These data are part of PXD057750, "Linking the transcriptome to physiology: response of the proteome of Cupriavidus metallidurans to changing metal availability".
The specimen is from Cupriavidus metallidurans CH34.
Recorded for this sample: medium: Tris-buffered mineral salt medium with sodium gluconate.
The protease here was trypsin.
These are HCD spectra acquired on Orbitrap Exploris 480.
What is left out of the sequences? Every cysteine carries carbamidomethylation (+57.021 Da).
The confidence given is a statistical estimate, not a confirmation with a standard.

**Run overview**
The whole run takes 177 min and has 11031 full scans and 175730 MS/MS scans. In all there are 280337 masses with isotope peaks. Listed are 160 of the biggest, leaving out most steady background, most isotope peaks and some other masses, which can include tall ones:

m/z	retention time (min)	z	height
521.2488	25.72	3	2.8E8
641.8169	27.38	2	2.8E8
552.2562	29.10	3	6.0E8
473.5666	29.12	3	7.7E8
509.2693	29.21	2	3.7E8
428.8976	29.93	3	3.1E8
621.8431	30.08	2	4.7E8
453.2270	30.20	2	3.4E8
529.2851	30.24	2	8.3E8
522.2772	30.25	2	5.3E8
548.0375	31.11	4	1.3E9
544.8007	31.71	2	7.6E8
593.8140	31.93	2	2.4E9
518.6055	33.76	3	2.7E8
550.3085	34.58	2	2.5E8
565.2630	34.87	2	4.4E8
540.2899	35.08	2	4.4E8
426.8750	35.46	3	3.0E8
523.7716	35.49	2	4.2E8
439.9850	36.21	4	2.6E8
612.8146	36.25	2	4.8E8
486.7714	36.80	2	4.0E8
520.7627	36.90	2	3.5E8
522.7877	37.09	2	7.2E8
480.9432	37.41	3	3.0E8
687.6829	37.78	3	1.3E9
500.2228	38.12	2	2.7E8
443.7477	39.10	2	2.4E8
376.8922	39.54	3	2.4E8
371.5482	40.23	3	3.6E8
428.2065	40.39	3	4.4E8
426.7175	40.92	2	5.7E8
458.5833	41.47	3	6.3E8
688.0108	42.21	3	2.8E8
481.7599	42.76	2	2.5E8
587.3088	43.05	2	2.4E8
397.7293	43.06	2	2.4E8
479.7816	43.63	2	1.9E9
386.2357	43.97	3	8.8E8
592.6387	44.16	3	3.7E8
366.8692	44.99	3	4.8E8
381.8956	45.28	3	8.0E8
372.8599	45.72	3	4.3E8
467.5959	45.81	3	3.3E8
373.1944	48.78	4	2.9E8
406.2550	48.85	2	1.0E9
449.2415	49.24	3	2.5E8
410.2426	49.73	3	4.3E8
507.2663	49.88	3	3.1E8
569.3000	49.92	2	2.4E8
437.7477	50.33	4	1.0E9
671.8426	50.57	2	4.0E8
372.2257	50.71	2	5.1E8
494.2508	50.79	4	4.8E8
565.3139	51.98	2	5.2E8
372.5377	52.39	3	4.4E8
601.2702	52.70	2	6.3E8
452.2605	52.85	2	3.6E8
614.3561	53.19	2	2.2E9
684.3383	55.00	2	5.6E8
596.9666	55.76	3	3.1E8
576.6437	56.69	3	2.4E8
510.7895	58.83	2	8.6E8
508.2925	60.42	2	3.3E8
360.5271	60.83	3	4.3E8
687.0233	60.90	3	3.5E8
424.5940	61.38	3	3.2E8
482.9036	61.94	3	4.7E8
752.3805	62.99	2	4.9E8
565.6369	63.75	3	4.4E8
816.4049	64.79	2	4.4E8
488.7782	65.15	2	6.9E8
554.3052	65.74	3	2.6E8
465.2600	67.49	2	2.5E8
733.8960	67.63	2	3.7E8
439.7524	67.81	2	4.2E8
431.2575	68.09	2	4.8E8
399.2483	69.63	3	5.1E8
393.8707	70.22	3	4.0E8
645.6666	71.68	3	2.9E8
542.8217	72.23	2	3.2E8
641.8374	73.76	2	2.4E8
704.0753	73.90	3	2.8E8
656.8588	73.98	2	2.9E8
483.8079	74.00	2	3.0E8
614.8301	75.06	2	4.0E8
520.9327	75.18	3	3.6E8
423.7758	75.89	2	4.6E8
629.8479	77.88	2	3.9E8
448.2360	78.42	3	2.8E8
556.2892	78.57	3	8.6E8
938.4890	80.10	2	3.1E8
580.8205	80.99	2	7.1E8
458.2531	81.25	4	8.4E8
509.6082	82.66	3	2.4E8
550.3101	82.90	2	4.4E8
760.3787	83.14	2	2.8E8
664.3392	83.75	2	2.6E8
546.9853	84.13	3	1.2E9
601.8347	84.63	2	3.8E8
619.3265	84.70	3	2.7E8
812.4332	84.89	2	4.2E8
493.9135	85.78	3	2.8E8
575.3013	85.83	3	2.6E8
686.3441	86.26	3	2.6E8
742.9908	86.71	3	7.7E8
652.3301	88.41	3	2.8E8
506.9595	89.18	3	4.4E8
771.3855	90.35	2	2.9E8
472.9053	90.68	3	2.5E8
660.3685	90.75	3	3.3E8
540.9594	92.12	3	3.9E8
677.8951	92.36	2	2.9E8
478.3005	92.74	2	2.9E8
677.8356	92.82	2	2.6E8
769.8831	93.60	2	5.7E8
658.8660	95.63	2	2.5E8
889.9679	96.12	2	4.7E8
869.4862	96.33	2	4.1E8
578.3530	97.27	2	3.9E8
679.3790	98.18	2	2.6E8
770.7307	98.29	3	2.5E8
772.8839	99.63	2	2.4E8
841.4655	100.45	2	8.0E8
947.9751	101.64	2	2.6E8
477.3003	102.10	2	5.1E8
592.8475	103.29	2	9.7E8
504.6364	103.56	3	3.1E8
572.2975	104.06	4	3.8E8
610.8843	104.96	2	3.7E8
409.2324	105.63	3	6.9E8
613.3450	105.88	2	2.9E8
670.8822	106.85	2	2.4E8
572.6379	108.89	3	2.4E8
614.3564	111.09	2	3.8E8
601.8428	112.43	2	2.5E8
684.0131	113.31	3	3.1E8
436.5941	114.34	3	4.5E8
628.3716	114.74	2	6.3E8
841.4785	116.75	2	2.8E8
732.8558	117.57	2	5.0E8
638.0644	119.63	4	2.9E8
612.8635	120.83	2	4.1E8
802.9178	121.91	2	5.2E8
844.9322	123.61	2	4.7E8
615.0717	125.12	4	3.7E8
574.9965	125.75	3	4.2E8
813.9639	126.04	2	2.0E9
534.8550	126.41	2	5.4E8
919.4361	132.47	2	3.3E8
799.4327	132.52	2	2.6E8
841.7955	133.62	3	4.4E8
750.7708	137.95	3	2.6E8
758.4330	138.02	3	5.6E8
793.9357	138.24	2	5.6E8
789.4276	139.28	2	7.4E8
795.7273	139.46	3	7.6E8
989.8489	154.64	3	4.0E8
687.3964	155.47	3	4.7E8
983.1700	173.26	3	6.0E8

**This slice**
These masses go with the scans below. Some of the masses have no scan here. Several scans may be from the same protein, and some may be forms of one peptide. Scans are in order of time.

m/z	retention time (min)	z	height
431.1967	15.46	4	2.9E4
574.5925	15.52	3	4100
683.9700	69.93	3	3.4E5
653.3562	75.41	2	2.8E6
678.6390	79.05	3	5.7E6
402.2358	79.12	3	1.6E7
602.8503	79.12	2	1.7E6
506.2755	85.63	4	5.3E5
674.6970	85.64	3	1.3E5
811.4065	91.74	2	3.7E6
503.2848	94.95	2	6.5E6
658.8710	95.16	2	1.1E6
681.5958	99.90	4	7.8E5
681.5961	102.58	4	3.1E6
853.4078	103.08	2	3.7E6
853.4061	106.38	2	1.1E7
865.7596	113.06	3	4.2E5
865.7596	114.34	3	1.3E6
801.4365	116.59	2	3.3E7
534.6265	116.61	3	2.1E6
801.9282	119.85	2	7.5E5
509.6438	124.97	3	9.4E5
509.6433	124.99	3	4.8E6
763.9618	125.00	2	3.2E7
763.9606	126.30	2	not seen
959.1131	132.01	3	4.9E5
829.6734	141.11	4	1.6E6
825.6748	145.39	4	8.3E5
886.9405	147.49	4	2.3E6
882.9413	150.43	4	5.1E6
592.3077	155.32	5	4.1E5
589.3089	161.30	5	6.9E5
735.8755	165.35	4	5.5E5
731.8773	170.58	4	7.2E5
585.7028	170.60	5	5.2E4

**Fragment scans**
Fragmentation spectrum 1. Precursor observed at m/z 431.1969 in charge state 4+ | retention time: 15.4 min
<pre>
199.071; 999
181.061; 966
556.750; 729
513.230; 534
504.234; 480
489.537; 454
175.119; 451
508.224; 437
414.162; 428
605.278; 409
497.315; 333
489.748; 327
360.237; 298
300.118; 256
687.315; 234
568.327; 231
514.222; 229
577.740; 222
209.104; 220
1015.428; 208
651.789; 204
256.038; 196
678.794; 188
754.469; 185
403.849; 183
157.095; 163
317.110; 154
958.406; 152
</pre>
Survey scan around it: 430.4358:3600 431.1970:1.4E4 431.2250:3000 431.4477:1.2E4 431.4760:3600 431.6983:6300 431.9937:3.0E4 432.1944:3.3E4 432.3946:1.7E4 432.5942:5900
Potential peptides: {"VPSDNPPGDCDAHGKR": "fairly high"}
Interpreted peaks: 175.12 y(1), 300.12 PSD internal, 317.11 SDN internal, 360.24 y(3), 403.85 y(11)+++, 414.16 PSDN internal, 508.22 y(9)++, 513.23 b(5), 556.75 y(10)++, 568.33 y(5), 605.28 y(11)++, 958.41 y(8), 1015.43 y(9)

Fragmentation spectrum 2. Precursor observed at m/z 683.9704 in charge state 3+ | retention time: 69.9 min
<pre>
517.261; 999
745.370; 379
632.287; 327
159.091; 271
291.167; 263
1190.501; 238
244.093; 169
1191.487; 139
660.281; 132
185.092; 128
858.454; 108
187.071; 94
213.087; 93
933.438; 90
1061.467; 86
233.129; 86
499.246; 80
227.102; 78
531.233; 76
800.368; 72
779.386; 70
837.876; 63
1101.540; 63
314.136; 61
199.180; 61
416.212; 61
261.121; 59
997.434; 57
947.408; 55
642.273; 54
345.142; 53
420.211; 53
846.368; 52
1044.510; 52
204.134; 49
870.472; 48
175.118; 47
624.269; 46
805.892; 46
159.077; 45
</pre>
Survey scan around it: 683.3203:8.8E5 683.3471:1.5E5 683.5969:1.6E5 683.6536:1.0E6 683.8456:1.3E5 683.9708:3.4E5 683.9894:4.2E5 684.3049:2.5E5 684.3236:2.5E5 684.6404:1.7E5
Potential peptides: {"DPYGGEIADSEHGPVM[Oxidation]FGR": "fairly high"}
Interpreted peaks: 175.12 y(1), 185.09 a(2), 213.09 b(2), 624.27 y(11)++, 779.39 y(7), 800.37 y(15)-H2O++, 837.88 y(16)++

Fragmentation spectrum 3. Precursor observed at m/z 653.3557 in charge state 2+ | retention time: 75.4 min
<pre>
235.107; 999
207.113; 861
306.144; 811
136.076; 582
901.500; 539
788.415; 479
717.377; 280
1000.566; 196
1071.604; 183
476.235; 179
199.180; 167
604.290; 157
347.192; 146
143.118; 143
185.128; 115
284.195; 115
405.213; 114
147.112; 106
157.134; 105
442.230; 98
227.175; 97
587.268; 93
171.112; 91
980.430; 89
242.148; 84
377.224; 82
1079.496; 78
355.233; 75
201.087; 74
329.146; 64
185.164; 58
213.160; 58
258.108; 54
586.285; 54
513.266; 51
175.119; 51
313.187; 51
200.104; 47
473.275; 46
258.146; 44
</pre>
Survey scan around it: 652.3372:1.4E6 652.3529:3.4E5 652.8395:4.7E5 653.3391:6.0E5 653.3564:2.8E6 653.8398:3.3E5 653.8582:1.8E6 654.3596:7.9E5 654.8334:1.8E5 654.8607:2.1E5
Potential peptides: {"AYAVLALQEAEK": "high"}
Interpreted peaks: 136.08 imm Y, 143.12 AV-CO internal, 147.11 y(1), 157.13 LA-CO internal, 171.11 AV internal, 185.13 LA internal, 185.16 VL-CO internal, 201.09 EA internal, 207.11 a(2), 213.16 VL internal, 235.11 b(2), 242.15 LQ internal, 258.11 QE internal, 258.15 y(2)-H2O, 284.20 AVL internal, 306.14 b(3), 313.19 ALQ internal, 329.15 QEA internal, 347.19 y(3), 355.23 AVLA internal, 405.21 b(4), 442.23 ALQE internal, 476.24 y(4), 586.29 y(5)-H2O, 587.27 y(5)-NH3, 604.29 y(5), 717.38 y(6), 788.42 y(7), 901.50 y(8), 1000.57 y(9), 1071.60 y(10)

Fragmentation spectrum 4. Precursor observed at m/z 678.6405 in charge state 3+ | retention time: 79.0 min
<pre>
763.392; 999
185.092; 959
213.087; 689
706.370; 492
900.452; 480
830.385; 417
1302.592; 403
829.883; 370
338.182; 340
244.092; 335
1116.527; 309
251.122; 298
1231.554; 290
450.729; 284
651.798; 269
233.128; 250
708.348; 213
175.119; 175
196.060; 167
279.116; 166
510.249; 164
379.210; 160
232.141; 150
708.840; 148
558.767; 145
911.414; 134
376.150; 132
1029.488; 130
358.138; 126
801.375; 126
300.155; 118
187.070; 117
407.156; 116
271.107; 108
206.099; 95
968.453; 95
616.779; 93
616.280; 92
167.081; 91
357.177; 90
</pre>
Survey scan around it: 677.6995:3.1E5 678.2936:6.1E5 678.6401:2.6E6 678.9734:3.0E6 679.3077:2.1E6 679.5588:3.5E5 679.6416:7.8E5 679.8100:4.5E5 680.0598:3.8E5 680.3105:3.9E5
Compared with scan 2, this peptide measures about 15.99 Da lighter. Shared peaks include that scan's b(2) and y(1). Shifted by that mass, divided by the ion's charge: that scan's y(7) to 763.39, y(11)++ to 616.28, y(16)++ to 829.88.
Potential peptides: {"DPYGGEIADSEHGPVMFGR": "high"}
Interpreted peaks: 175.12 y(1), 185.09 a(2), 187.07 GE internal, 213.09 b(2), 232.14 y(2), 244.09 GGE internal, 251.12 MF-CO internal, 279.12 MF internal, 300.16 GEI internal, 357.18 GGEI internal, 358.14 b(3)-H2O, 376.15 b(3), 379.21 y(3), 407.16 YGGE internal, 450.73 y(8)++, 510.25 y(4), 558.77 y(10)++, 616.28 y(11)++, 616.78 y(11)++ isotope, 651.80 y(12)++, 706.37 y(6), 708.35 y(13)++, 763.39 y(7), 801.38 y(15)++, 829.88 y(16)++, 830.39 y(16)++ isotope, 900.45 y(8), 911.41 y(17)++, 1029.49 y(9), 1116.53 y(10), 1231.55 y(11), 1302.59 y(12)

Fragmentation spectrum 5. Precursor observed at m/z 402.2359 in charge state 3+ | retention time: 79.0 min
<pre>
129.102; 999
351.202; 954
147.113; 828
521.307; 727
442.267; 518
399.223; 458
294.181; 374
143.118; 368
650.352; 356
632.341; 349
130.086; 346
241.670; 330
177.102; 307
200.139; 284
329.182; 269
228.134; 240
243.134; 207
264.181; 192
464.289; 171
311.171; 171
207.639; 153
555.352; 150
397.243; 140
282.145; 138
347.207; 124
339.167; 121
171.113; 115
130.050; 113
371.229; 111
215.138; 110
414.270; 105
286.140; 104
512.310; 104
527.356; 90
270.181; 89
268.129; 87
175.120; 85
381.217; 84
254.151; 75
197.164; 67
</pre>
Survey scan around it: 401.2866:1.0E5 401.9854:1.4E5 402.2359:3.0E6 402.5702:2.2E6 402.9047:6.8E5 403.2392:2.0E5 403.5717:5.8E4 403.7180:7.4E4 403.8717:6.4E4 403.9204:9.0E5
Potential peptides: {"AKELLEGLGFK": "high"}
Interpreted peaks: 129.10 y(1)-H2O, 130.09 y(1)-NH3, 143.12 GL-CO internal, 147.11 y(1), 171.11 GL internal, 200.14 b(2), 215.14 EL-CO internal, 228.13 GLG internal, 243.13 EL internal, 294.18 y(2), 311.17 b(3)-H2O, 329.18 b(3), 351.20 y(3), 371.23 KEL internal, 414.27 a(4), 442.27 b(4), 464.29 y(4), 521.31 y(5), 527.36 a(5), 555.35 b(5), 632.34 y(6)-H2O, 650.35 y(6)

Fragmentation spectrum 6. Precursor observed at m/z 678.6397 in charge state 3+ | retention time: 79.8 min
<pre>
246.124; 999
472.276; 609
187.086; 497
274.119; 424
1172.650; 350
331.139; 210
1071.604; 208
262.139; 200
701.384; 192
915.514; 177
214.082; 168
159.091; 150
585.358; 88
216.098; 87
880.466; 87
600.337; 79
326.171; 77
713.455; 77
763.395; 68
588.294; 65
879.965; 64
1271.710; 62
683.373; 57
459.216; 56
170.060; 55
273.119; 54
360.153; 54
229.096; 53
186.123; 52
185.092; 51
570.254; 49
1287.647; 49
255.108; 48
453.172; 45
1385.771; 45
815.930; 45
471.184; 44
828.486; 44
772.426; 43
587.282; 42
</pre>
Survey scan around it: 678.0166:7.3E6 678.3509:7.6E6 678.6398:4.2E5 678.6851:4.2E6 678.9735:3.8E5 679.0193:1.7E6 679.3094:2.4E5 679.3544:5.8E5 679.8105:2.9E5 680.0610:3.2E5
Potential peptides: {"DPYGGEIADSEHGPVMFGR": "low"}
Interpreted peaks: 185.09 a(2), 763.40 y(7)
Likely also present: SWGASGTNVTGVSDKLPLDK, 3+, precursor 678.02. Ions: 262.14 y(2), 274.12 b(2), 331.14 b(3), 472.28 y(4), 585.36 y(5), 713.46 y(6), 828.49 y(7), 915.51 y(8), 1071.60 y(10), 1172.65 y(11), 1385.77 y(13)

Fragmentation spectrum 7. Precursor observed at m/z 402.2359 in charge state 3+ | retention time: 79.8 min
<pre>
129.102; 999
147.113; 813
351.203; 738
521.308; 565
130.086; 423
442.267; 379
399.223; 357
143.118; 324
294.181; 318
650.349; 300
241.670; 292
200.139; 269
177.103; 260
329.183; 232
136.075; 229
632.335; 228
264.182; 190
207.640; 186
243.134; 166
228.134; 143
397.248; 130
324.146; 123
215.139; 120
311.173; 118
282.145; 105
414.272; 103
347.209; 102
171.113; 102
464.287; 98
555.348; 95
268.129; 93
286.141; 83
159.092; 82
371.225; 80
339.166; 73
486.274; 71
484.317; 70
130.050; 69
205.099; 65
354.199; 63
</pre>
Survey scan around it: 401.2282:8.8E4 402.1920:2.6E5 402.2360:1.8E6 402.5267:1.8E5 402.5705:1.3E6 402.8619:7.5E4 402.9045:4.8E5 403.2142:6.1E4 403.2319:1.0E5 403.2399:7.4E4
Same precursor as scan 5. Recurring here: that scan's b(4), b(5), y(1), y(2), y(3), y(4), y(5) and y(6).
Potential peptides: {"AKELLEGLGFK": "high"}
Interpreted peaks: 129.10 y(1)-H2O, 130.09 y(1)-NH3, 143.12 GL-CO internal, 147.11 y(1), 171.11 GL internal, 177.10 GF-CO internal, 200.14 b(2), 205.10 GF internal, 215.14 EL-CO internal, 228.13 GLG internal, 243.13 EL internal, 294.18 y(2), 311.17 b(3)-H2O, 329.18 b(3), 351.20 y(3), 414.27 a(4), 442.27 b(4), 464.29 y(4), 521.31 y(5), 555.35 b(5), 632.34 y(6)-H2O, 650.35 y(6)

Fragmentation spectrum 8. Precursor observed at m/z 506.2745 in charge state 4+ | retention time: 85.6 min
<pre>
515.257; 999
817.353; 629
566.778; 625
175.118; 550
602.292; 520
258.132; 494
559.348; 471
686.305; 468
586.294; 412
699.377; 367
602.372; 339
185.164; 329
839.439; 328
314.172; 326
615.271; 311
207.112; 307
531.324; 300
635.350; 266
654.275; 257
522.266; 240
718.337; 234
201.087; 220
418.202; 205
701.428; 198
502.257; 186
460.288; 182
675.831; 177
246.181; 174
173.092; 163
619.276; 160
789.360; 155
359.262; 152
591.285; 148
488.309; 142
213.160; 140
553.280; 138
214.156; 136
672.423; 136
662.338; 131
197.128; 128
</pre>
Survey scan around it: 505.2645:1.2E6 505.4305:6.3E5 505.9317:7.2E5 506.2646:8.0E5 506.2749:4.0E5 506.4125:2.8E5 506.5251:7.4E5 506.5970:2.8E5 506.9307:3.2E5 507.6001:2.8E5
Potential peptides: {"IDQHRPQQEAFLAELVK": "high"}
Interpreted peaks: 246.18 y(2), 314.17 LAE internal, 359.26 y(3), 488.31 y(4), 502.26 b(8)++, 559.35 y(5), 566.78 b(9)++, 602.29 b(10)++, 672.42 y(6), 675.83 b(11)++

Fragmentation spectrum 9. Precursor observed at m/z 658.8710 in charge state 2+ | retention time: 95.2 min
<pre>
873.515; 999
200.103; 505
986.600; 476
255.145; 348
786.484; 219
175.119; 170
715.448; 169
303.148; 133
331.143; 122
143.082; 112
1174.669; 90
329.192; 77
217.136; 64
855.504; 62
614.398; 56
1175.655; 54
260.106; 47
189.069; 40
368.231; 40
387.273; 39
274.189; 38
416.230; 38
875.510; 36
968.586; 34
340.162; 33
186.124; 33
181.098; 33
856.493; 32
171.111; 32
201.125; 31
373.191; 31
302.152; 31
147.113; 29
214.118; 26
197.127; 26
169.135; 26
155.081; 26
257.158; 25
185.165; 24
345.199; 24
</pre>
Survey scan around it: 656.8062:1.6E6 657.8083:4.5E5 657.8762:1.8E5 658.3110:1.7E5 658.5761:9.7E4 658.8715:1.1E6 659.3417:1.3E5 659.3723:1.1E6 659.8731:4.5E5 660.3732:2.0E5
Potential peptides: {"AAGMISATNLLVR": "high"}
Interpreted peaks: 143.08 b(2), 175.12 y(1), 189.07 GM internal, 200.10 b(3), 201.13 IS internal, 257.16 y(2)-NH3, 260.11 AGM internal, 274.19 y(2), 302.15 GMI internal, 303.15 a(4), 331.14 b(4), 373.19 AGMI internal, 387.27 y(3), 614.40 y(5), 715.45 y(6), 786.48 y(7), 855.50 y(8)-H2O, 856.49 y(8)-NH3, 873.52 y(8), 968.59 y(9)-H2O, 986.60 y(9), 1174.67 y(11)

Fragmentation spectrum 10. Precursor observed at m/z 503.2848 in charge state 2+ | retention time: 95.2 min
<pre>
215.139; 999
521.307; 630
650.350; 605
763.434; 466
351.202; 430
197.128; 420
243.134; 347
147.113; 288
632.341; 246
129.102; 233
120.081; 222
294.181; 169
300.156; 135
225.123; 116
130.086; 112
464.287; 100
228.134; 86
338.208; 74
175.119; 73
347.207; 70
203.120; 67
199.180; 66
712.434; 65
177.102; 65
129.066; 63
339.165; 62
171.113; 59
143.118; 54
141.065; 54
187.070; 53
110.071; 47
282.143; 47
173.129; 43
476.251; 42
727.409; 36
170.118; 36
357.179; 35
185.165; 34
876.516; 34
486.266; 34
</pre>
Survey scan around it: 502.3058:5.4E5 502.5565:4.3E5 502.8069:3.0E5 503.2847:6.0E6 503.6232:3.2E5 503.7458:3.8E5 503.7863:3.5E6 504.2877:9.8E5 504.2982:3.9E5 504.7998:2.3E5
Against scan 5, this peptide measures about 199.13 Da lighter. Recurring here: scan 5's y(1), y(2), y(3), y(4), y(5) and y(6). Moved by the same mass: that scan's b(4) to 243.13 (b(2) here).
Potential peptides: {"ELLEGLGFK": "high"}
Interpreted peaks: 120.08 imm F, 129.10 y(1)-H2O, 130.09 y(1)-NH3, 143.12 GL-CO internal, 147.11 y(1), 171.11 GL internal, 187.07 EG internal, 215.14 a(2), 225.12 b(2)-H2O, 228.13 GLG internal, 243.13 b(2), 282.14 LEG-H2O internal, 294.18 y(2), 300.16 LEG internal, 338.21 b(3)-H2O, 351.20 y(3), 357.18 EGLG internal, 464.29 y(4), 521.31 y(5), 632.34 y(6)-H2O, 650.35 y(6), 763.43 y(7), 876.52 y(8)

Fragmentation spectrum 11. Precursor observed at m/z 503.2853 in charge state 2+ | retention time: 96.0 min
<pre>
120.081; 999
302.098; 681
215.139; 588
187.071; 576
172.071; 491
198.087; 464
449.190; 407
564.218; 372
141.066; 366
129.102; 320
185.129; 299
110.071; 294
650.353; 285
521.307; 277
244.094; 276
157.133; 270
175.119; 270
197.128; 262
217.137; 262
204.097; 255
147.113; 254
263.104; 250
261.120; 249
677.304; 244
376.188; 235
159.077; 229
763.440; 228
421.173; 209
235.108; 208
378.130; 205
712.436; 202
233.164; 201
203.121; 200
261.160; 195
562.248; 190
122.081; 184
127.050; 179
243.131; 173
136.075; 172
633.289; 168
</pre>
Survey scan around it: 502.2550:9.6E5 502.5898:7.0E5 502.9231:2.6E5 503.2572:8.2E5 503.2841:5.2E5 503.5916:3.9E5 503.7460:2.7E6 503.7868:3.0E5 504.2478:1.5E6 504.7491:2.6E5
The same precursor as scan 10. Recurring here: scan 10's b(2), y(1), y(5), y(6) and y(7).
Potential peptides: {"ELLEGLGFK": "fairly high"}
Interpreted peaks: 120.08 imm F, 129.10 y(1)-H2O, 147.11 y(1), 215.14 a(2), 243.13 b(2), 261.16 y(5)++, 521.31 y(5), 650.35 y(6), 763.44 y(7)

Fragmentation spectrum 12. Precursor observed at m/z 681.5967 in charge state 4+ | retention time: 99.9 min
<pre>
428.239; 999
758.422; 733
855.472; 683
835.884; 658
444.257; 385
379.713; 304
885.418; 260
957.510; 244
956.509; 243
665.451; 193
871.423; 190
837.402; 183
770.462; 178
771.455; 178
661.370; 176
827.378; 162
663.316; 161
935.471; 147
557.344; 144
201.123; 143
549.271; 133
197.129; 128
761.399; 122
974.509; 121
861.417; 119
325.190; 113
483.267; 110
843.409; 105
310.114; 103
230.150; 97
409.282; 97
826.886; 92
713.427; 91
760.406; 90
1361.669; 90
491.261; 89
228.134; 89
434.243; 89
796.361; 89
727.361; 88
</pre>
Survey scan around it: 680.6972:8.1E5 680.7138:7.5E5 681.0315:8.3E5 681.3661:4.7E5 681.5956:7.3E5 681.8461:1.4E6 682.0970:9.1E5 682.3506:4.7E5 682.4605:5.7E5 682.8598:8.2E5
Potential peptides: {"KTFGN[Deamidated]GGPTIAMNAHGDVVPPGLGWTK": "fairly high"}
Interpreted peaks: 197.13 VP internal, 228.13 GLG internal, 230.15 b(2), 310.11 HGD internal, 325.19 PGLG internal, 379.71 y(7)++, 428.24 y(8)++, 434.24 b(4), 491.26 y(4), 549.27 b(5), 661.37 y(6), 663.32 b(7), 758.42 y(7), 826.89 b(17)-H2O++, 827.38 b(17)-NH3++, 835.88 b(17)++, 843.41 b(9)-H2O, 855.47 y(8), 861.42 b(9), 885.42 b(18)++, 974.51 b(10), 1361.67 b(14)

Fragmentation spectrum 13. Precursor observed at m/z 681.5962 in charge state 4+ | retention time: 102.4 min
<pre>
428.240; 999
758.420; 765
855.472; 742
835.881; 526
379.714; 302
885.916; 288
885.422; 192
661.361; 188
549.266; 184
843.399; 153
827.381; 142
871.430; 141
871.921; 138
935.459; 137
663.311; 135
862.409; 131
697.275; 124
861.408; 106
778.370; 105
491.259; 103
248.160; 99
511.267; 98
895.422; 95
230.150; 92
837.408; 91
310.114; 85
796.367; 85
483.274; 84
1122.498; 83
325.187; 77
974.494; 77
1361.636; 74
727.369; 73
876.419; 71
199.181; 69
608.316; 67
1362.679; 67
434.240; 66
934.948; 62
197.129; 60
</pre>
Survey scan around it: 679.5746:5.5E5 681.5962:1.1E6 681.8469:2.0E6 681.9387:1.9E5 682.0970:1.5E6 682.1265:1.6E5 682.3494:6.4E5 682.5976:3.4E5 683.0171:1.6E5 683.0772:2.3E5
The same precursor as scan 12, but 3 min later. The peaks in common include that scan's b(17)++, b(18)++, y(4), y(6), y(7), y(7)++, y(8) and y(8)++.
Potential peptides: {"KTFGN[Deamidated]GGPTIAMNAHGDVVPPGLGWTK": "fairly high"}
Interpreted peaks: 197.13 VP internal, 230.15 b(2), 248.16 y(2), 310.11 HGD internal, 325.19 PGLG internal, 379.71 y(7)++, 428.24 y(8)++, 434.24 b(4), 491.26 y(4), 511.27 PGLGW internal, 549.27 b(5), 608.32 PPGLGW internal, 661.36 y(6), 663.31 b(7), 758.42 y(7), 778.37 b(16)++, 835.88 b(17)++, 843.40 b(9)-H2O, 855.47 y(8), 861.41 b(9), 876.42 b(18)-H2O++, 885.42 b(18)++, 885.92 b(18)++ isotope, 934.95 b(19)++, 974.49 b(10), 1361.64 b(14)

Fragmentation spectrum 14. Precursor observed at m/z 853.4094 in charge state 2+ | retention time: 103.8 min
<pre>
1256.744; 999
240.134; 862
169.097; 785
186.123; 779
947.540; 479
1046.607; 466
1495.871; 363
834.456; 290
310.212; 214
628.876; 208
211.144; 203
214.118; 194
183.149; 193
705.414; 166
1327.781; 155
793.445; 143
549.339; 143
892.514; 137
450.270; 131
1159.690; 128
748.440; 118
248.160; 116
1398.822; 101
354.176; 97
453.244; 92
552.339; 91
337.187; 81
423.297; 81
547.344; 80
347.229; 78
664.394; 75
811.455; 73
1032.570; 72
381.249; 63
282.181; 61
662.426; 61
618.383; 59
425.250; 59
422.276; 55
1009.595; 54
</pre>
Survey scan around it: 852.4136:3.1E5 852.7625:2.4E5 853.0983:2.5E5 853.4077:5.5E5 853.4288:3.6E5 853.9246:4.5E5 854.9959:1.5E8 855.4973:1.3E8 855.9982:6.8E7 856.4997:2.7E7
Potential peptides: {"MIPEEIGFDAEGELR": "low"}
Interpreted peaks: nothing assigned

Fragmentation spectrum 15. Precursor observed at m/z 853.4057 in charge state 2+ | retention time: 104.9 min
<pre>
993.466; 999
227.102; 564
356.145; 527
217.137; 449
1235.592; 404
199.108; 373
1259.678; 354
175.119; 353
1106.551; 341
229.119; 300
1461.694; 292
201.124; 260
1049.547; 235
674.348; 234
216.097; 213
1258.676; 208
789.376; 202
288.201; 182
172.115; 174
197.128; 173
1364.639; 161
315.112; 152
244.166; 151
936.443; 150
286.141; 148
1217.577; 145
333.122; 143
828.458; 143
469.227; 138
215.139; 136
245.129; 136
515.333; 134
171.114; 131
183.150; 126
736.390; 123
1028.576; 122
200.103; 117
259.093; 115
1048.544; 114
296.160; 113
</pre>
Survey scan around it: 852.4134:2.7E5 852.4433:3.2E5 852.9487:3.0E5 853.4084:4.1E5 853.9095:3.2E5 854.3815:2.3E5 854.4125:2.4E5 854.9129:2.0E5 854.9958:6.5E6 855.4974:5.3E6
Potential peptides: {"MIPEEIGFDAEGELR": "high"}
Interpreted peaks: 171.11 IG internal, 175.12 y(1), 199.11 PE-CO internal, 217.14 a(2), 227.10 PE internal, 245.13 b(2), 259.09 EE internal, 288.20 y(2), 356.15 PEE internal, 469.23 IPEE internal, 674.35 y(6), 789.38 y(7), 936.44 y(8), 993.47 y(9), 1106.55 y(10), 1217.58 y(11)-H2O, 1235.59 y(11), 1364.64 y(12), 1461.69 y(13)

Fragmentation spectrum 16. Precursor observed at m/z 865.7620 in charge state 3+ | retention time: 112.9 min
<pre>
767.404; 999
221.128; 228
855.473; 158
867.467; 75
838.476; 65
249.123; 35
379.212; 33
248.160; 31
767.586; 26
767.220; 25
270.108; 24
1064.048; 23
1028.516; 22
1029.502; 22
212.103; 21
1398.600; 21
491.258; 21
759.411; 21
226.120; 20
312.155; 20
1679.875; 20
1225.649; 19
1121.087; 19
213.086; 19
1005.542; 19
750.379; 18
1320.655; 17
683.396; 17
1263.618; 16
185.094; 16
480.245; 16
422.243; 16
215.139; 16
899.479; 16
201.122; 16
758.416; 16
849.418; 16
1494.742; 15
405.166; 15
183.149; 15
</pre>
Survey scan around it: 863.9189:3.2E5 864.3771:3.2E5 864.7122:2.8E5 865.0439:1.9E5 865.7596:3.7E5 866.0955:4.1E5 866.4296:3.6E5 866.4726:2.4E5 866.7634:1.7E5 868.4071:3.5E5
Potential peptides: {"TFGN[Deamidated]GGPTIAMNAHGDVVPPGLGWTK": "low", "TFGNGGPTIAMN[Deamidated]AHGDVVPPGLGWTK": "very low"}
Interpreted peaks, assuming the first: 212.10 GGP internal, 221.13 a(2), 248.16 y(2), 249.12 b(2), 491.26 y(4), 758.42 y(7), 855.47 y(8), 1225.65 y(12)

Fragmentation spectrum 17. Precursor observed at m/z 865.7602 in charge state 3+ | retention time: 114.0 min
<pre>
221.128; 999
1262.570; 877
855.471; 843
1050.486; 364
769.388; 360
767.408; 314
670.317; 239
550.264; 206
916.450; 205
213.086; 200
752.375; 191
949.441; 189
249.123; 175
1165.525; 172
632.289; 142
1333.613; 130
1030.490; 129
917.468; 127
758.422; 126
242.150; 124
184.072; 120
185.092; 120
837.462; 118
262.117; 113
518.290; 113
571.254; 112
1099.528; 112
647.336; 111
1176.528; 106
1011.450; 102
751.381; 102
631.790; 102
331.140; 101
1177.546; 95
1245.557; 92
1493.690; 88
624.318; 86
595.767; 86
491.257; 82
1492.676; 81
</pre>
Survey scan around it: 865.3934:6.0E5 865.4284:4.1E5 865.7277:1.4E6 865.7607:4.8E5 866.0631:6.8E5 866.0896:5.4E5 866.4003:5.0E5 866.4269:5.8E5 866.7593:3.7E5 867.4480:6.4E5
Potential peptides: {"TFGNGGPTIAMN[Deamidated]AHGDVVPPGLGWTK": "very low", "TFGN[Deamidated]GGPTIAMNAHGDVVPPGLGWTK": "very low"}
Interpreted peaks, assuming the first: 221.13 a(2), 249.12 b(2), 491.26 y(4), 758.42 y(7), 837.46 y(8)-H2O, 855.47 y(8), 916.45 b(10)

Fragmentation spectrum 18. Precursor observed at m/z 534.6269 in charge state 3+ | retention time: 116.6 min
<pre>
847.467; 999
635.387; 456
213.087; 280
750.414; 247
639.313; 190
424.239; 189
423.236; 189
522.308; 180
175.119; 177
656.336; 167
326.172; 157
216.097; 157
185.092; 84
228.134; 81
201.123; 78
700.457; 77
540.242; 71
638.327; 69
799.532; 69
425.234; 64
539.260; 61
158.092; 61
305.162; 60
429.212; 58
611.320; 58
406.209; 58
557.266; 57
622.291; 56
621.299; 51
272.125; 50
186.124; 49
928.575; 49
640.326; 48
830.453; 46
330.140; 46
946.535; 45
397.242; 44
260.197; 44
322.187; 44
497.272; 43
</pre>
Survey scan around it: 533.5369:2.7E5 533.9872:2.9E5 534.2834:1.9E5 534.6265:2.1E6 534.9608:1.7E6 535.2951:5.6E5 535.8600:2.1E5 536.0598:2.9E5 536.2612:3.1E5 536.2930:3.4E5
Potential peptides: {"GGINTNVVPDLVTFR": "high"}
Interpreted peaks: 158.09 y(1)-NH3, 175.12 y(1), 185.09 PD-CO internal, 201.12 VT internal, 213.09 PD internal, 216.10 NT internal, 228.13 b(3), 305.16 y(2)-NH3, 322.19 y(2), 326.17 PDL internal, 330.14 NTN internal, 406.21 y(3)-NH3, 423.24 y(3), 424.24 y(7)++, 429.21 NTNV internal, 522.31 y(4), 539.26 b(6)-H2O, 540.24 b(6)-NH3, 557.27 b(6), 635.39 y(5), 638.33 b(7)-H2O, 639.31 b(7)-NH3, 656.34 b(7), 750.41 y(6), 847.47 y(7), 946.54 y(8)

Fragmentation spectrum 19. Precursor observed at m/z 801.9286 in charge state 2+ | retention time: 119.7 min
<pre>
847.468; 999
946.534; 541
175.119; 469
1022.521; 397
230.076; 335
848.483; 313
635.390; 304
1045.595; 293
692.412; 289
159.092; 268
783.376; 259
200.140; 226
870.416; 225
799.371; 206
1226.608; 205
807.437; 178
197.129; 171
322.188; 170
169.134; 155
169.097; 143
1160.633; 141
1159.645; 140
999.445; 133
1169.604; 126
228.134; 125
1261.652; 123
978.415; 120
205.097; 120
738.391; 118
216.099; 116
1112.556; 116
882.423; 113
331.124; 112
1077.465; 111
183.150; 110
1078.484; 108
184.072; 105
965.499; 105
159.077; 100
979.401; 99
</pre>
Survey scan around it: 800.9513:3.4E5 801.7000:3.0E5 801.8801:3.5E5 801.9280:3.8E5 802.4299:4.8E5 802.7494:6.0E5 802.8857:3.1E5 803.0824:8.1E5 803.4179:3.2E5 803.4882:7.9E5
Against scan 18, the neutral mass is about 0.98 Da heavier. Shared peaks include scan 18's b(3), y(1), y(2), y(5), y(7) and y(8).
Potential peptides: {"GGIN[Deamidated]TNVVPDLVTFR": "medium", "GGINTN[Deamidated]VVPDLVTFR": "very low"}
Interpreted peaks, assuming the first: 175.12 y(1), 200.14 a(3), 228.13 b(3), 322.19 y(2), 331.12 N[Deamidated]TN internal, 635.39 y(5), 847.47 y(7), 946.53 y(8), 1045.60 y(9), 1159.65 y(10)

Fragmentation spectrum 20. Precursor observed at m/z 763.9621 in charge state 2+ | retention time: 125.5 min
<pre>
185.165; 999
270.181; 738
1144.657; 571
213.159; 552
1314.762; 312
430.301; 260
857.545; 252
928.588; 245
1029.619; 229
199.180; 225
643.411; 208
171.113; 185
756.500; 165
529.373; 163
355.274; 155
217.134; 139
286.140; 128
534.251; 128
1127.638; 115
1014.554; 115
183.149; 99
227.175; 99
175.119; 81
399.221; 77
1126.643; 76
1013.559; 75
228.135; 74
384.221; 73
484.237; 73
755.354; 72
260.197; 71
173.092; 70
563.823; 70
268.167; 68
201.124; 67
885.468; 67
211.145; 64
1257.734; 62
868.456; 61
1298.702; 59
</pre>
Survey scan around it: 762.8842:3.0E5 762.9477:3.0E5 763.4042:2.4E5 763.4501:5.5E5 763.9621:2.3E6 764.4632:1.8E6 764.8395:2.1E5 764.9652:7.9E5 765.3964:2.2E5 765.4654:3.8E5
Potential peptides: {"VLGIDTATLNVGLIK": "high"}
Interpreted peaks: 171.11 LG internal, 173.09 TA internal, 185.17 a(2), 199.18 LI-CO internal, 213.16 b(2), 227.18 LI internal, 228.14 LN internal, 260.20 y(2), 270.18 b(3), 286.14 GID internal, 384.22 LNVG internal, 399.22 LGID internal, 430.30 y(4), 529.37 y(5), 563.82 y(11)-H2O++, 643.41 y(6), 756.50 y(7), 857.55 y(8), 928.59 y(9), 1029.62 y(10), 1126.64 y(11)-H2O, 1127.64 y(11)-NH3, 1144.66 y(11), 1257.73 y(12), 1314.76 y(13)

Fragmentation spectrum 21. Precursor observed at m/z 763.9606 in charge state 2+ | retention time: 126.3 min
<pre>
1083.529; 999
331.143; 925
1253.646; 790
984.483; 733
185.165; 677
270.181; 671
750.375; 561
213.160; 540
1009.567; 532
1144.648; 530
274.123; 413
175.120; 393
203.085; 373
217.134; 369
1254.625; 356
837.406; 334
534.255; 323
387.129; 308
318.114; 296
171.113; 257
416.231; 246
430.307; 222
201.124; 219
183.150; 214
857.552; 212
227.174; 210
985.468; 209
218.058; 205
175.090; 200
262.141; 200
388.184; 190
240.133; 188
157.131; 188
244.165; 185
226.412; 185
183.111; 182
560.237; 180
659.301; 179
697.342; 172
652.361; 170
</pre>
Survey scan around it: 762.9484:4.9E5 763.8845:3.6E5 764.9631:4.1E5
The same precursor as scan 20. Recurring here: that scan's b(2), b(3), y(4), y(8) and y(11).
Potential peptides: {"VLGIDTATLNVGLIK": "fairly high"}
Interpreted peaks: 185.17 a(2), 213.16 b(2), 270.18 b(3), 430.31 y(4), 652.36 b(7)-H2O, 857.55 y(8), 1144.65 y(11)
Likely also present: LCGIVFSGWQFGR, 2+, precursor 763.88. Ions: 175.12 y(1), 274.12 b(2), 331.14 b(3), 750.38 y(6), 837.41 y(7), 1253.65 y(11)

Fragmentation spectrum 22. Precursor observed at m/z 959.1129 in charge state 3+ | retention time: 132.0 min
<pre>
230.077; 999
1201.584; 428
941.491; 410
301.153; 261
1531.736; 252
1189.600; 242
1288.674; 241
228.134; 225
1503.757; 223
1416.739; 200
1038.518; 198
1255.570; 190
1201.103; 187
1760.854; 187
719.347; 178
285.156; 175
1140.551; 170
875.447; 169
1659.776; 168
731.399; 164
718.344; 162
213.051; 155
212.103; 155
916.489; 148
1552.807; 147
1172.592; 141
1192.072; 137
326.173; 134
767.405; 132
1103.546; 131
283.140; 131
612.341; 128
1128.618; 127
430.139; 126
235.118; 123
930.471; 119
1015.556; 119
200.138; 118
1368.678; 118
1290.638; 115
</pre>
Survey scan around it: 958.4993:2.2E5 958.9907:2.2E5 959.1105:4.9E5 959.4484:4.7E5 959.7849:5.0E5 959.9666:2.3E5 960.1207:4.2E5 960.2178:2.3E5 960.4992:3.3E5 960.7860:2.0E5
Potential peptides: {"DNMNPVETTLTQYIDQHRPQQEAF": "fairly high"}
Interpreted peaks: 213.05 b(2)-NH3, 230.08 b(2), 326.17 PVE internal, 719.35 y(6), 875.45 y(7), 1038.52 y(17)++, 1140.55 y(9), 1192.07 y(20)-H2O++, 1201.10 y(20)++, 1255.57 y(10), 1368.68 y(11), 1531.74 y(12), 1659.78 y(13), 1760.85 y(14)

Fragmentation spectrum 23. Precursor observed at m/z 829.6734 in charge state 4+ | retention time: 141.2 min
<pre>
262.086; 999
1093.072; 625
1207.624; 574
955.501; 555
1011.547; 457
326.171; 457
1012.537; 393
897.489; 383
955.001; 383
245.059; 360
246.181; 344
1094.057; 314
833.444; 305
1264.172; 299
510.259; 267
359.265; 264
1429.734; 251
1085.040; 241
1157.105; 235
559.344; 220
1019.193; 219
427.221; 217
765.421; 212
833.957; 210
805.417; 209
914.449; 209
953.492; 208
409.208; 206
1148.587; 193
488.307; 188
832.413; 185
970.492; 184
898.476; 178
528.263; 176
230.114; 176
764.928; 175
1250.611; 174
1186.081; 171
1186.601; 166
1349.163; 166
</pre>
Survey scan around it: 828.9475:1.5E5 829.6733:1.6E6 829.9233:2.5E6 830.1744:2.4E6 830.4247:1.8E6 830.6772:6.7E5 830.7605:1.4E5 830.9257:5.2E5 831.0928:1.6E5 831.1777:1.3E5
Against scan 8, the neutral mass is about 1293.60 Da heavier. The peaks in common include that scan's y(2), y(3), y(4) and y(5).
Potential peptides: {"M[Oxidation]NPVETTLTQYIDQHRPQQEAFLAELVK": "high"}
Interpreted peaks: 230.11 TQ internal, 245.06 b(2)-NH3, 246.18 y(2), 262.09 b(2), 326.17 PVE internal, 359.27 y(3), 427.22 PVET internal, 488.31 y(4), 528.26 PVETT internal, 559.34 y(5), 764.93 y(13)++, 805.42 y(20)+++, 897.49 y(15)++, 953.49 y(24)+++, 955.00 y(16)++, 955.50 y(16)++ isotope, 1011.55 y(17)++, 1093.07 y(18)++, 1148.59 y(19)-NH3++, 1157.11 y(19)++, 1207.62 y(20)++, 1264.17 y(21)++, 1429.73 y(24)++

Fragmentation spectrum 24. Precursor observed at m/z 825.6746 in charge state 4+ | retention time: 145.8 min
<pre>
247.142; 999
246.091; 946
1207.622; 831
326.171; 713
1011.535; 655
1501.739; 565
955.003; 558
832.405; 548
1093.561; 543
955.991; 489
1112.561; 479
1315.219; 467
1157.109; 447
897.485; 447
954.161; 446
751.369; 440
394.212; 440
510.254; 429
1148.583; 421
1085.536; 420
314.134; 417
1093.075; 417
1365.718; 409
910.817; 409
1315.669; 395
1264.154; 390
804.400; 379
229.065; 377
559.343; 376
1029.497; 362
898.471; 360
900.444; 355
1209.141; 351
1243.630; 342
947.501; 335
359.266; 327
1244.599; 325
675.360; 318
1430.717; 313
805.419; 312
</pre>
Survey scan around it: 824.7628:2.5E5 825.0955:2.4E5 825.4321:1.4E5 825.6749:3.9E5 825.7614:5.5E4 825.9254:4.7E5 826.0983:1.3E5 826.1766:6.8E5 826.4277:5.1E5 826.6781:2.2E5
Against scan 23, the neutral mass is about 16.00 Da lighter. Recurring here: that scan's y(15)++, y(16)++, y(17)++, y(18)++, y(19)++, y(20)++, y(20)+++ and y(21)++. Moved by the same mass: scan 23's b(2) to 246.09.
Potential peptides: {"MNPVETTLTQYIDQHRPQQEAFLAELVK": "fairly high"}
Interpreted peaks: 229.07 b(2)-NH3, 246.09 b(2), 326.17 PVE internal, 359.27 y(3), 559.34 y(5), 805.42 y(20)+++, 897.49 y(15)++, 955.00 y(16)++, 1011.54 y(17)++, 1093.08 y(18)++, 1148.58 y(19)-NH3++, 1157.11 y(19)++, 1207.62 y(20)++, 1264.15 y(21)++

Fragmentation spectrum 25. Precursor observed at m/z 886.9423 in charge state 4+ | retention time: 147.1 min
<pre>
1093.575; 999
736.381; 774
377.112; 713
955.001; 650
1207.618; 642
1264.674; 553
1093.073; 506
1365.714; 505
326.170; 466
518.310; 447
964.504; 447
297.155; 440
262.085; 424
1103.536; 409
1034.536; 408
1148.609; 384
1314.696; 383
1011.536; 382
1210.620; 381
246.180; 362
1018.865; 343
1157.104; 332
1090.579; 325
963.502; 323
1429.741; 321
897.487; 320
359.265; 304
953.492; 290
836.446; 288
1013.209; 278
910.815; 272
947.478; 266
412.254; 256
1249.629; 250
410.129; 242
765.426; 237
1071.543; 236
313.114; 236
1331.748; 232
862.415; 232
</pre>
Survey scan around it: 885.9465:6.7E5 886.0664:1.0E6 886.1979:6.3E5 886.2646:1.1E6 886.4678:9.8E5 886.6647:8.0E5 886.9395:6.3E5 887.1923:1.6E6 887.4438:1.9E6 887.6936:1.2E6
Relative to scan 23, this peptide measures about 229.08 Da heavier. The peaks in common include that scan's y(15)++, y(16)++, y(17)++, y(18)++, y(19)++, y(20)++, y(24)++ and y(24)+++.
Potential peptides: {"DNM[Oxidation]NPVETTLTQYIDQHRPQQEAFLAELVK": "fairly high"}
Interpreted peaks: 246.18 y(2), 313.11 b(3)-CH4SO, 326.17 PVE internal, 359.27 y(3), 377.11 b(3), 897.49 y(15)++, 953.49 y(24)+++, 955.00 y(16)++, 1011.54 y(17)++, 1018.87 y(26)+++, 1093.07 y(18)++, 1093.58 y(18)++ isotope, 1157.10 y(19)++, 1207.62 y(20)++, 1314.70 y(22)++, 1429.74 y(24)++

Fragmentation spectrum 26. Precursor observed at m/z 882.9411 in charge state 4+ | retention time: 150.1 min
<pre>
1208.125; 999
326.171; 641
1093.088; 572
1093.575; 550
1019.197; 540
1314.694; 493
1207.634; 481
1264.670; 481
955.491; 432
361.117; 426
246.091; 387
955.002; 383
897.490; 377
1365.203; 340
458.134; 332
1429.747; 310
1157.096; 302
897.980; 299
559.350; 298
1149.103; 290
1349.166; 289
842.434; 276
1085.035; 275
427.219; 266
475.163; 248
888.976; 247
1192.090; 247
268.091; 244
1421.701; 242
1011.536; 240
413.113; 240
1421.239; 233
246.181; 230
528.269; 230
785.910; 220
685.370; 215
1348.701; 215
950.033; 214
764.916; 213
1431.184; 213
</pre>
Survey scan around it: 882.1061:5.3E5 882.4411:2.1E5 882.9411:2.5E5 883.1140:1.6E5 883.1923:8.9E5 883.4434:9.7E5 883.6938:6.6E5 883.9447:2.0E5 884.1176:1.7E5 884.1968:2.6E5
Relative to scan 25, this peptide measures about 16.00 Da lighter. Recurring here: scan 25's y(15)++, y(16)++, y(17)++, y(18)++, y(19)++, y(20)++, y(22)++ and y(24)++. Moved by the same mass: that scan's b(3) to 361.12.
Potential peptides: {"DNMNPVETTLTQYIDQHRPQQEAFLAELVK": "fairly high"}
Interpreted peaks: 246.09 NM internal, 246.18 y(2), 326.17 PVE internal, 361.12 b(3), 427.22 PVET internal, 458.13 b(4)-NH3, 475.16 b(4), 528.27 PVETT internal, 559.35 y(5), 764.92 y(13)++, 888.98 y(15)-NH3++, 897.49 y(15)++, 955.00 y(16)++, 1011.54 y(17)++, 1093.09 y(18)++, 1157.10 y(19)++, 1207.63 y(20)++, 1314.69 y(22)++, 1365.20 y(23)++, 1421.24 y(24)-NH3++, 1429.75 y(24)++

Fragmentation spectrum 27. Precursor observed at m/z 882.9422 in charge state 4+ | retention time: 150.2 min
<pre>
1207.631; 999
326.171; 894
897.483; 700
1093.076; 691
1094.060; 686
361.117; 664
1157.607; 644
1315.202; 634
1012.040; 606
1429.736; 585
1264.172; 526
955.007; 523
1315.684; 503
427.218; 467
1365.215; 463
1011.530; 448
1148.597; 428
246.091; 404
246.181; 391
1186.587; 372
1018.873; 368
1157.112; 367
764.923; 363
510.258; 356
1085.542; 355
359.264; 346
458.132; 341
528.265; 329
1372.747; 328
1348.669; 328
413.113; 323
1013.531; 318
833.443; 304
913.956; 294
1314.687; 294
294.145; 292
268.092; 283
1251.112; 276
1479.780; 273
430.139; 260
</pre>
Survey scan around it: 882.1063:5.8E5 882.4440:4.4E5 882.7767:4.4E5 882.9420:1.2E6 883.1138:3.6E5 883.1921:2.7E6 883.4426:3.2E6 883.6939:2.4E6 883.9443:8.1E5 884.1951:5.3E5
Same precursor as scan 26 and at about the same time. The peaks in common include scan 26's y(16)++, y(17)++, y(18)++, y(19)++, y(20)++, y(22)++, y(23)++ and y(24)++.
Potential peptides: {"DNMNPVETTLTQYIDQHRPQQEAFLAELVK": "high"}
Interpreted peaks: 246.09 NM internal, 246.18 y(2), 326.17 PVE internal, 359.26 y(3), 361.12 b(3), 427.22 PVET internal, 458.13 b(4)-NH3, 528.27 PVETT internal, 764.92 y(13)++, 833.44 y(14)++, 897.48 y(15)++, 955.01 y(16)++, 1011.53 y(17)++, 1012.04 y(17)++ isotope, 1018.87 y(26)+++, 1093.08 y(18)++, 1148.60 y(19)-NH3++, 1157.11 y(19)++, 1157.61 y(19)++ isotope, 1207.63 y(20)++, 1264.17 y(21)++, 1314.69 y(22)++, 1365.22 y(23)++, 1372.75 y(12), 1429.74 y(24)++

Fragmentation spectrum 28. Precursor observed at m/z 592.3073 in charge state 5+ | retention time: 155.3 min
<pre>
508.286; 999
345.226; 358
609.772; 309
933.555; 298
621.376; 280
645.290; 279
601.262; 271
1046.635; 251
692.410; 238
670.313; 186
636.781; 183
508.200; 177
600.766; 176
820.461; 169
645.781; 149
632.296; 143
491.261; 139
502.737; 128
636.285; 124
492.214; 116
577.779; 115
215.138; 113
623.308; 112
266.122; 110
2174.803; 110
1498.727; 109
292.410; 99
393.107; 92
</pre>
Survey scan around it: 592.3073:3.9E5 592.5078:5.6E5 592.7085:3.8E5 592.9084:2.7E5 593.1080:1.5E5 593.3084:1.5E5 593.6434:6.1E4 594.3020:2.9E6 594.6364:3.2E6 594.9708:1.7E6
Potential peptides: {"QGHAAM[Oxidation]PHTGVDAIEAATHILQAIYGLR": "fairly high"}
Interpreted peaks: 345.23 y(3), 491.26 y(4)-NH3, 508.29 y(4), 600.77 b(12)-H2O++, 601.26 b(12)-NH3++, 609.77 b(12)++, 621.38 y(5), 636.29 b(13)-H2O++, 636.78 b(13)-NH3++, 645.29 b(13)++, 692.41 y(6), 820.46 y(7), 933.56 y(8), 1046.64 y(9)

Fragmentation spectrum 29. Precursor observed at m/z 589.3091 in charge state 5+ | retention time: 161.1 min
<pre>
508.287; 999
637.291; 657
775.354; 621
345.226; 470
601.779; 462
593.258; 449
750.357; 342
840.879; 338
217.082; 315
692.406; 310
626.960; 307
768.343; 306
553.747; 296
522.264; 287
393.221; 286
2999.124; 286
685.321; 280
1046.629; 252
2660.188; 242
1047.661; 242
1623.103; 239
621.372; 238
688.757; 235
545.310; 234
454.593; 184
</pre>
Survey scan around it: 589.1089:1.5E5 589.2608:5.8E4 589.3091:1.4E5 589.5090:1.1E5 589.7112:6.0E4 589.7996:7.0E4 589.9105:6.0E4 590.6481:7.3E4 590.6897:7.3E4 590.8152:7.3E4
Potential peptides: {"QGHAAMPHTGVDAIEAATHILQAIYGLR picked at isotope +1": "fairly high"}
Interpreted peaks: 345.23 y(3), 508.29 y(4), 593.26 b(12)-NH3++, 601.78 b(12)++, 621.37 y(5), 637.29 b(13)++, 685.32 b(14)-NH3++, 692.41 y(6), 1046.63 y(9)

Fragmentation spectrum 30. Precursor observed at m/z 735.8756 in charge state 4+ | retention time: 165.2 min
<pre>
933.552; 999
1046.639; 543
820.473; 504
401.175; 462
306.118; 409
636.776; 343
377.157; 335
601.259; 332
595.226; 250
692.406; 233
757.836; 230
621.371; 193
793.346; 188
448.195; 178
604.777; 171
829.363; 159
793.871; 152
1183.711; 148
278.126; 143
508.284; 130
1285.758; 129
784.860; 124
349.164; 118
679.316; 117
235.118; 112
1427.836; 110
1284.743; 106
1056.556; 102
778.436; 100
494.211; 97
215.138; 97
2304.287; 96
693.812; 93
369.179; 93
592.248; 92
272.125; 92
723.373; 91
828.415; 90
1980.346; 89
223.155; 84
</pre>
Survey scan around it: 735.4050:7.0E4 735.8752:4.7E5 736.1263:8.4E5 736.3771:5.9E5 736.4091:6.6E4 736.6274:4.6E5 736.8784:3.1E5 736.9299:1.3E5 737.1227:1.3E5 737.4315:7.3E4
Relative to scan 28, the neutral mass is about 17.03 Da lighter. Shared peaks include scan 28's y(4), y(5), y(6), y(7), y(8) and y(9). Shifted by that mass, divided by the ion's charge: that scan's b(12)++ to 601.26, b(13)++ to 636.78.
Potential peptides: {"[Gln->pyro-Glu]-QGHAAM[Oxidation]PHTGVDAIEAATHILQAIYGLR": "high"}
Interpreted peaks: 235.12 PH internal, 272.13 GVD internal, 278.13 a(3), 306.12 b(3), 349.16 a(4), 377.16 b(4), 401.18 b(12)+++, 448.20 b(5), 494.21 b(10)++, 508.28 y(4), 592.25 b(12)-H2O++, 595.23 b(6), 601.26 b(12)++, 621.37 y(5), 636.78 b(13)++, 692.41 y(6), 757.84 b(15)++, 778.44 y(14)++, 793.35 b(16)++, 820.47 y(7), 933.55 y(8), 1046.64 y(9), 1056.56 y(20)++, 1183.71 y(10), 1284.74 y(11)

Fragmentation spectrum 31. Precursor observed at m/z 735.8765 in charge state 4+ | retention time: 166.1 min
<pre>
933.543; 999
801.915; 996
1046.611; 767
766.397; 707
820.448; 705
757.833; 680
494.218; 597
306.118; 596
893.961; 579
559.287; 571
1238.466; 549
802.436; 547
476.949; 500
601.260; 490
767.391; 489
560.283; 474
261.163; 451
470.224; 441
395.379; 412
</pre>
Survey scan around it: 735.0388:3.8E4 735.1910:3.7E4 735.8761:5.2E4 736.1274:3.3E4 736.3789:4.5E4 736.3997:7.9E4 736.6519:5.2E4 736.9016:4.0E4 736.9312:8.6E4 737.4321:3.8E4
The same precursor as scan 30. The peaks in common include that scan's b(3), b(10)++, b(12)++, b(15)++ and y(8).
Potential peptides: {"[Gln->pyro-Glu]-QGHAAM[Oxidation]PHTGVDAIEAATHILQAIYGLR": "low"}
Interpreted peaks: 306.12 b(3), 494.22 b(10)++, 601.26 b(12)++, 757.83 b(15)++, 933.54 y(8)

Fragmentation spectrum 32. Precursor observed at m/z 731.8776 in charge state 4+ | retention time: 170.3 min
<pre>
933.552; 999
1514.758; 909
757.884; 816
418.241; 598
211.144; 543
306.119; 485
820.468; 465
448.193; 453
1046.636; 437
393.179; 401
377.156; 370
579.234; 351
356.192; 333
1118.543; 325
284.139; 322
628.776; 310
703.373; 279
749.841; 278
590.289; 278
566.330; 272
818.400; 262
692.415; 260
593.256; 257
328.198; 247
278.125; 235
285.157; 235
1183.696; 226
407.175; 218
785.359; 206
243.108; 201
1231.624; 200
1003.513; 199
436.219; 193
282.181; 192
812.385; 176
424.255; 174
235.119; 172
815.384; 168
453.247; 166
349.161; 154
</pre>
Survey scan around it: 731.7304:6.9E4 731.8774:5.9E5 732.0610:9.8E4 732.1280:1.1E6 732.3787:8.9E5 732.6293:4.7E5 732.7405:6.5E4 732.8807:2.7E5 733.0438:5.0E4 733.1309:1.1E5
Relative to scan 30, this peptide measures about 15.99 Da lighter. The peaks in common include scan 30's b(3), b(4), b(5), y(6), y(7), y(8), y(9) and y(10). Moved by the same mass, divided by the ion's charge: scan 30's b(6) to 579.23, b(12)++ to 593.26, b(13)++ to 628.78, b(15)++ to 749.84, b(16)++ to 785.36.
Potential peptides: {"[Gln->pyro-Glu]-QGHAAMPHTGVDAIEAATHILQAIYGLR": "high"}
Interpreted peaks: 235.12 PH internal, 278.13 a(3), 306.12 b(3), 328.20 y(3)-NH3, 349.16 a(4), 377.16 b(4), 407.18 b(8)++, 448.19 b(5), 579.23 b(6), 593.26 b(12)++, 628.78 b(13)++, 692.42 y(6), 749.84 b(15)++, 785.36 b(16)++, 820.47 y(7), 933.55 y(8), 1046.64 y(9), 1183.70 y(10)

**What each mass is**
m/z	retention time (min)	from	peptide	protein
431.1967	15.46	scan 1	VPSDNPPGDCDAHGKR	Acetylornithine deacetylase/succinyl-diaminopimelate desuccinylase related protein (Q1LHR2)
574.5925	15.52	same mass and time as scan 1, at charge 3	VPSDNPPGDCDAHGKR	Acetylornithine deacetylase/succinyl-diaminopimelate desuccinylase related protein (Q1LHR2)
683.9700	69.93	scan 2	DPYGGEIADSEHGPVM[Oxidation]FGR	Acetylornithine deacetylase/succinyl-diaminopimelate desuccinylase related protein (Q1LHR2)
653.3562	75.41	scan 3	AYAVLALQEAEK	Acetylornithine deacetylase/succinyl-diaminopimelate desuccinylase related protein (Q1LHR2)
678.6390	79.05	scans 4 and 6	DPYGGEIADSEHGPVMFGR	Acetylornithine deacetylase/succinyl-diaminopimelate desuccinylase related protein (Q1LHR2)
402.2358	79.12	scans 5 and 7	AKELLEGLGFK	Acetylornithine deacetylase/succinyl-diaminopimelate desuccinylase related protein (Q1LHR2)
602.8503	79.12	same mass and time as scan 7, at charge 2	AKELLEGLGFK	Acetylornithine deacetylase/succinyl-diaminopimelate desuccinylase related protein (Q1LHR2)
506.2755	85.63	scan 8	IDQHRPQQEAFLAELVK	Acetylornithine deacetylase/succinyl-diaminopimelate desuccinylase related protein (Q1LHR2)
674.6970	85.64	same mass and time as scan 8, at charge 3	IDQHRPQQEAFLAELVK	Acetylornithine deacetylase/succinyl-diaminopimelate desuccinylase related protein (Q1LHR2)
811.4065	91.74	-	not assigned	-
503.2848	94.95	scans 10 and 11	ELLEGLGFK	Acetylornithine deacetylase/succinyl-diaminopimelate desuccinylase related protein (Q1LHR2)
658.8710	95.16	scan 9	AAGMISATNLLVR	Acetylornithine deacetylase/succinyl-diaminopimelate desuccinylase related protein (Q1LHR2)
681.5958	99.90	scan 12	KTFGN[Deamidated]GGPTIAMNAHGDVVPPGLGWTK	Acetylornithine deacetylase/succinyl-diaminopimelate desuccinylase related protein (Q1LHR2)
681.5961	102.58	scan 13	KTFGN[Deamidated]GGPTIAMNAHGDVVPPGLGWTK	Acetylornithine deacetylase/succinyl-diaminopimelate desuccinylase related protein (Q1LHR2)
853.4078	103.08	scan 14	MIPEEIGFDAEGELR (uncertain)	Acetylornithine deacetylase/succinyl-diaminopimelate desuccinylase related protein (Q1LHR2), if the peptide is right
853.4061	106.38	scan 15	MIPEEIGFDAEGELR	Acetylornithine deacetylase/succinyl-diaminopimelate desuccinylase related protein (Q1LHR2)
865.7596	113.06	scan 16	TFGN[Deamidated]GGPTIAMNAHGDVVPPGLGWTK (only a guess)	Acetylornithine deacetylase/succinyl-diaminopimelate desuccinylase related protein (Q1LHR2), if the peptide is right
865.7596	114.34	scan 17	TFGNGGPTIAMN[Deamidated]AHGDVVPPGLGWTK (only a guess)	Acetylornithine deacetylase/succinyl-diaminopimelate desuccinylase related protein (Q1LHR2), if the peptide is right
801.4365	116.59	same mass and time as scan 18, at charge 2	GGINTNVVPDLVTFR	Acetylornithine deacetylase/succinyl-diaminopimelate desuccinylase related protein (Q1LHR2)
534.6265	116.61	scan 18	GGINTNVVPDLVTFR	Acetylornithine deacetylase/succinyl-diaminopimelate desuccinylase related protein (Q1LHR2)
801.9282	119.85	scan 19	GGIN[Deamidated]TNVVPDLVTFR (site uncertain)	Acetylornithine deacetylase/succinyl-diaminopimelate desuccinylase related protein (Q1LHR2)
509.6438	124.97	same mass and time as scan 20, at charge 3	VLGIDTATLNVGLIK	Acetylornithine deacetylase/succinyl-diaminopimelate desuccinylase related protein (Q1LHR2)
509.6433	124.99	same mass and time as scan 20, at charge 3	VLGIDTATLNVGLIK	Acetylornithine deacetylase/succinyl-diaminopimelate desuccinylase related protein (Q1LHR2)
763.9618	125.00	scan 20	VLGIDTATLNVGLIK	Acetylornithine deacetylase/succinyl-diaminopimelate desuccinylase related protein (Q1LHR2)
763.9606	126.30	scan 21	VLGIDTATLNVGLIK	Acetylornithine deacetylase/succinyl-diaminopimelate desuccinylase related protein (Q1LHR2)
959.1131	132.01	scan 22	DNMNPVETTLTQYIDQHRPQQEAF	Acetylornithine deacetylase/succinyl-diaminopimelate desuccinylase related protein (Q1LHR2)
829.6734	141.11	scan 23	M[Oxidation]NPVETTLTQYIDQHRPQQEAFLAELVK	Acetylornithine deacetylase/succinyl-diaminopimelate desuccinylase related protein (Q1LHR2)
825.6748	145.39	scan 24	MNPVETTLTQYIDQHRPQQEAFLAELVK	Acetylornithine deacetylase/succinyl-diaminopimelate desuccinylase related protein (Q1LHR2)
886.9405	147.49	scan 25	DNM[Oxidation]NPVETTLTQYIDQHRPQQEAFLAELVK	Acetylornithine deacetylase/succinyl-diaminopimelate desuccinylase related protein (Q1LHR2)
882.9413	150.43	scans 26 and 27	DNMNPVETTLTQYIDQHRPQQEAFLAELVK	Acetylornithine deacetylase/succinyl-diaminopimelate desuccinylase related protein (Q1LHR2)
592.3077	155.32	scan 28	QGHAAM[Oxidation]PHTGVDAIEAATHILQAIYGLR	Acetylornithine deacetylase/succinyl-diaminopimelate desuccinylase related protein (Q1LHR2)
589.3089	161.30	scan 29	QGHAAMPHTGVDAIEAATHILQAIYGLR picked at isotope +1	Acetylornithine deacetylase/succinyl-diaminopimelate desuccinylase related protein (Q1LHR2)
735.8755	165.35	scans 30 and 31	[Gln->pyro-Glu]-QGHAAM[Oxidation]PHTGVDAIEAATHILQAIYGLR	Acetylornithine deacetylase/succinyl-diaminopimelate desuccinylase related protein (Q1LHR2)
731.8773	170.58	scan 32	[Gln->pyro-Glu]-QGHAAMPHTGVDAIEAATHILQAIYGLR	Acetylornithine deacetylase/succinyl-diaminopimelate desuccinylase related protein (Q1LHR2)
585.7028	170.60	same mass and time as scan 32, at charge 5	[Gln->pyro-Glu]-QGHAAMPHTGVDAIEAATHILQAIYGLR	Acetylornithine deacetylase/succinyl-diaminopimelate desuccinylase related protein (Q1LHR2)

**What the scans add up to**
- Scans 1, 2, 3, 4, 5, 7, 8, 9, 10, 11, 12, 13, 15, 18, 19, 20, 21, 22, 23, 24, 25, 26, 27, 28, 29, 30 and 32: 15 peptides of Acetylornithine deacetylase/succinyl-diaminopimelate desuccinylase related protein (Rmet_3442, Q1LHR2). These scans cover residues 5-61, 74-132, 145-156, 222-249, 259-288 and 293-307 of its 422 residues. Scans 6, 14, 16, 17 and 31 may belong here too.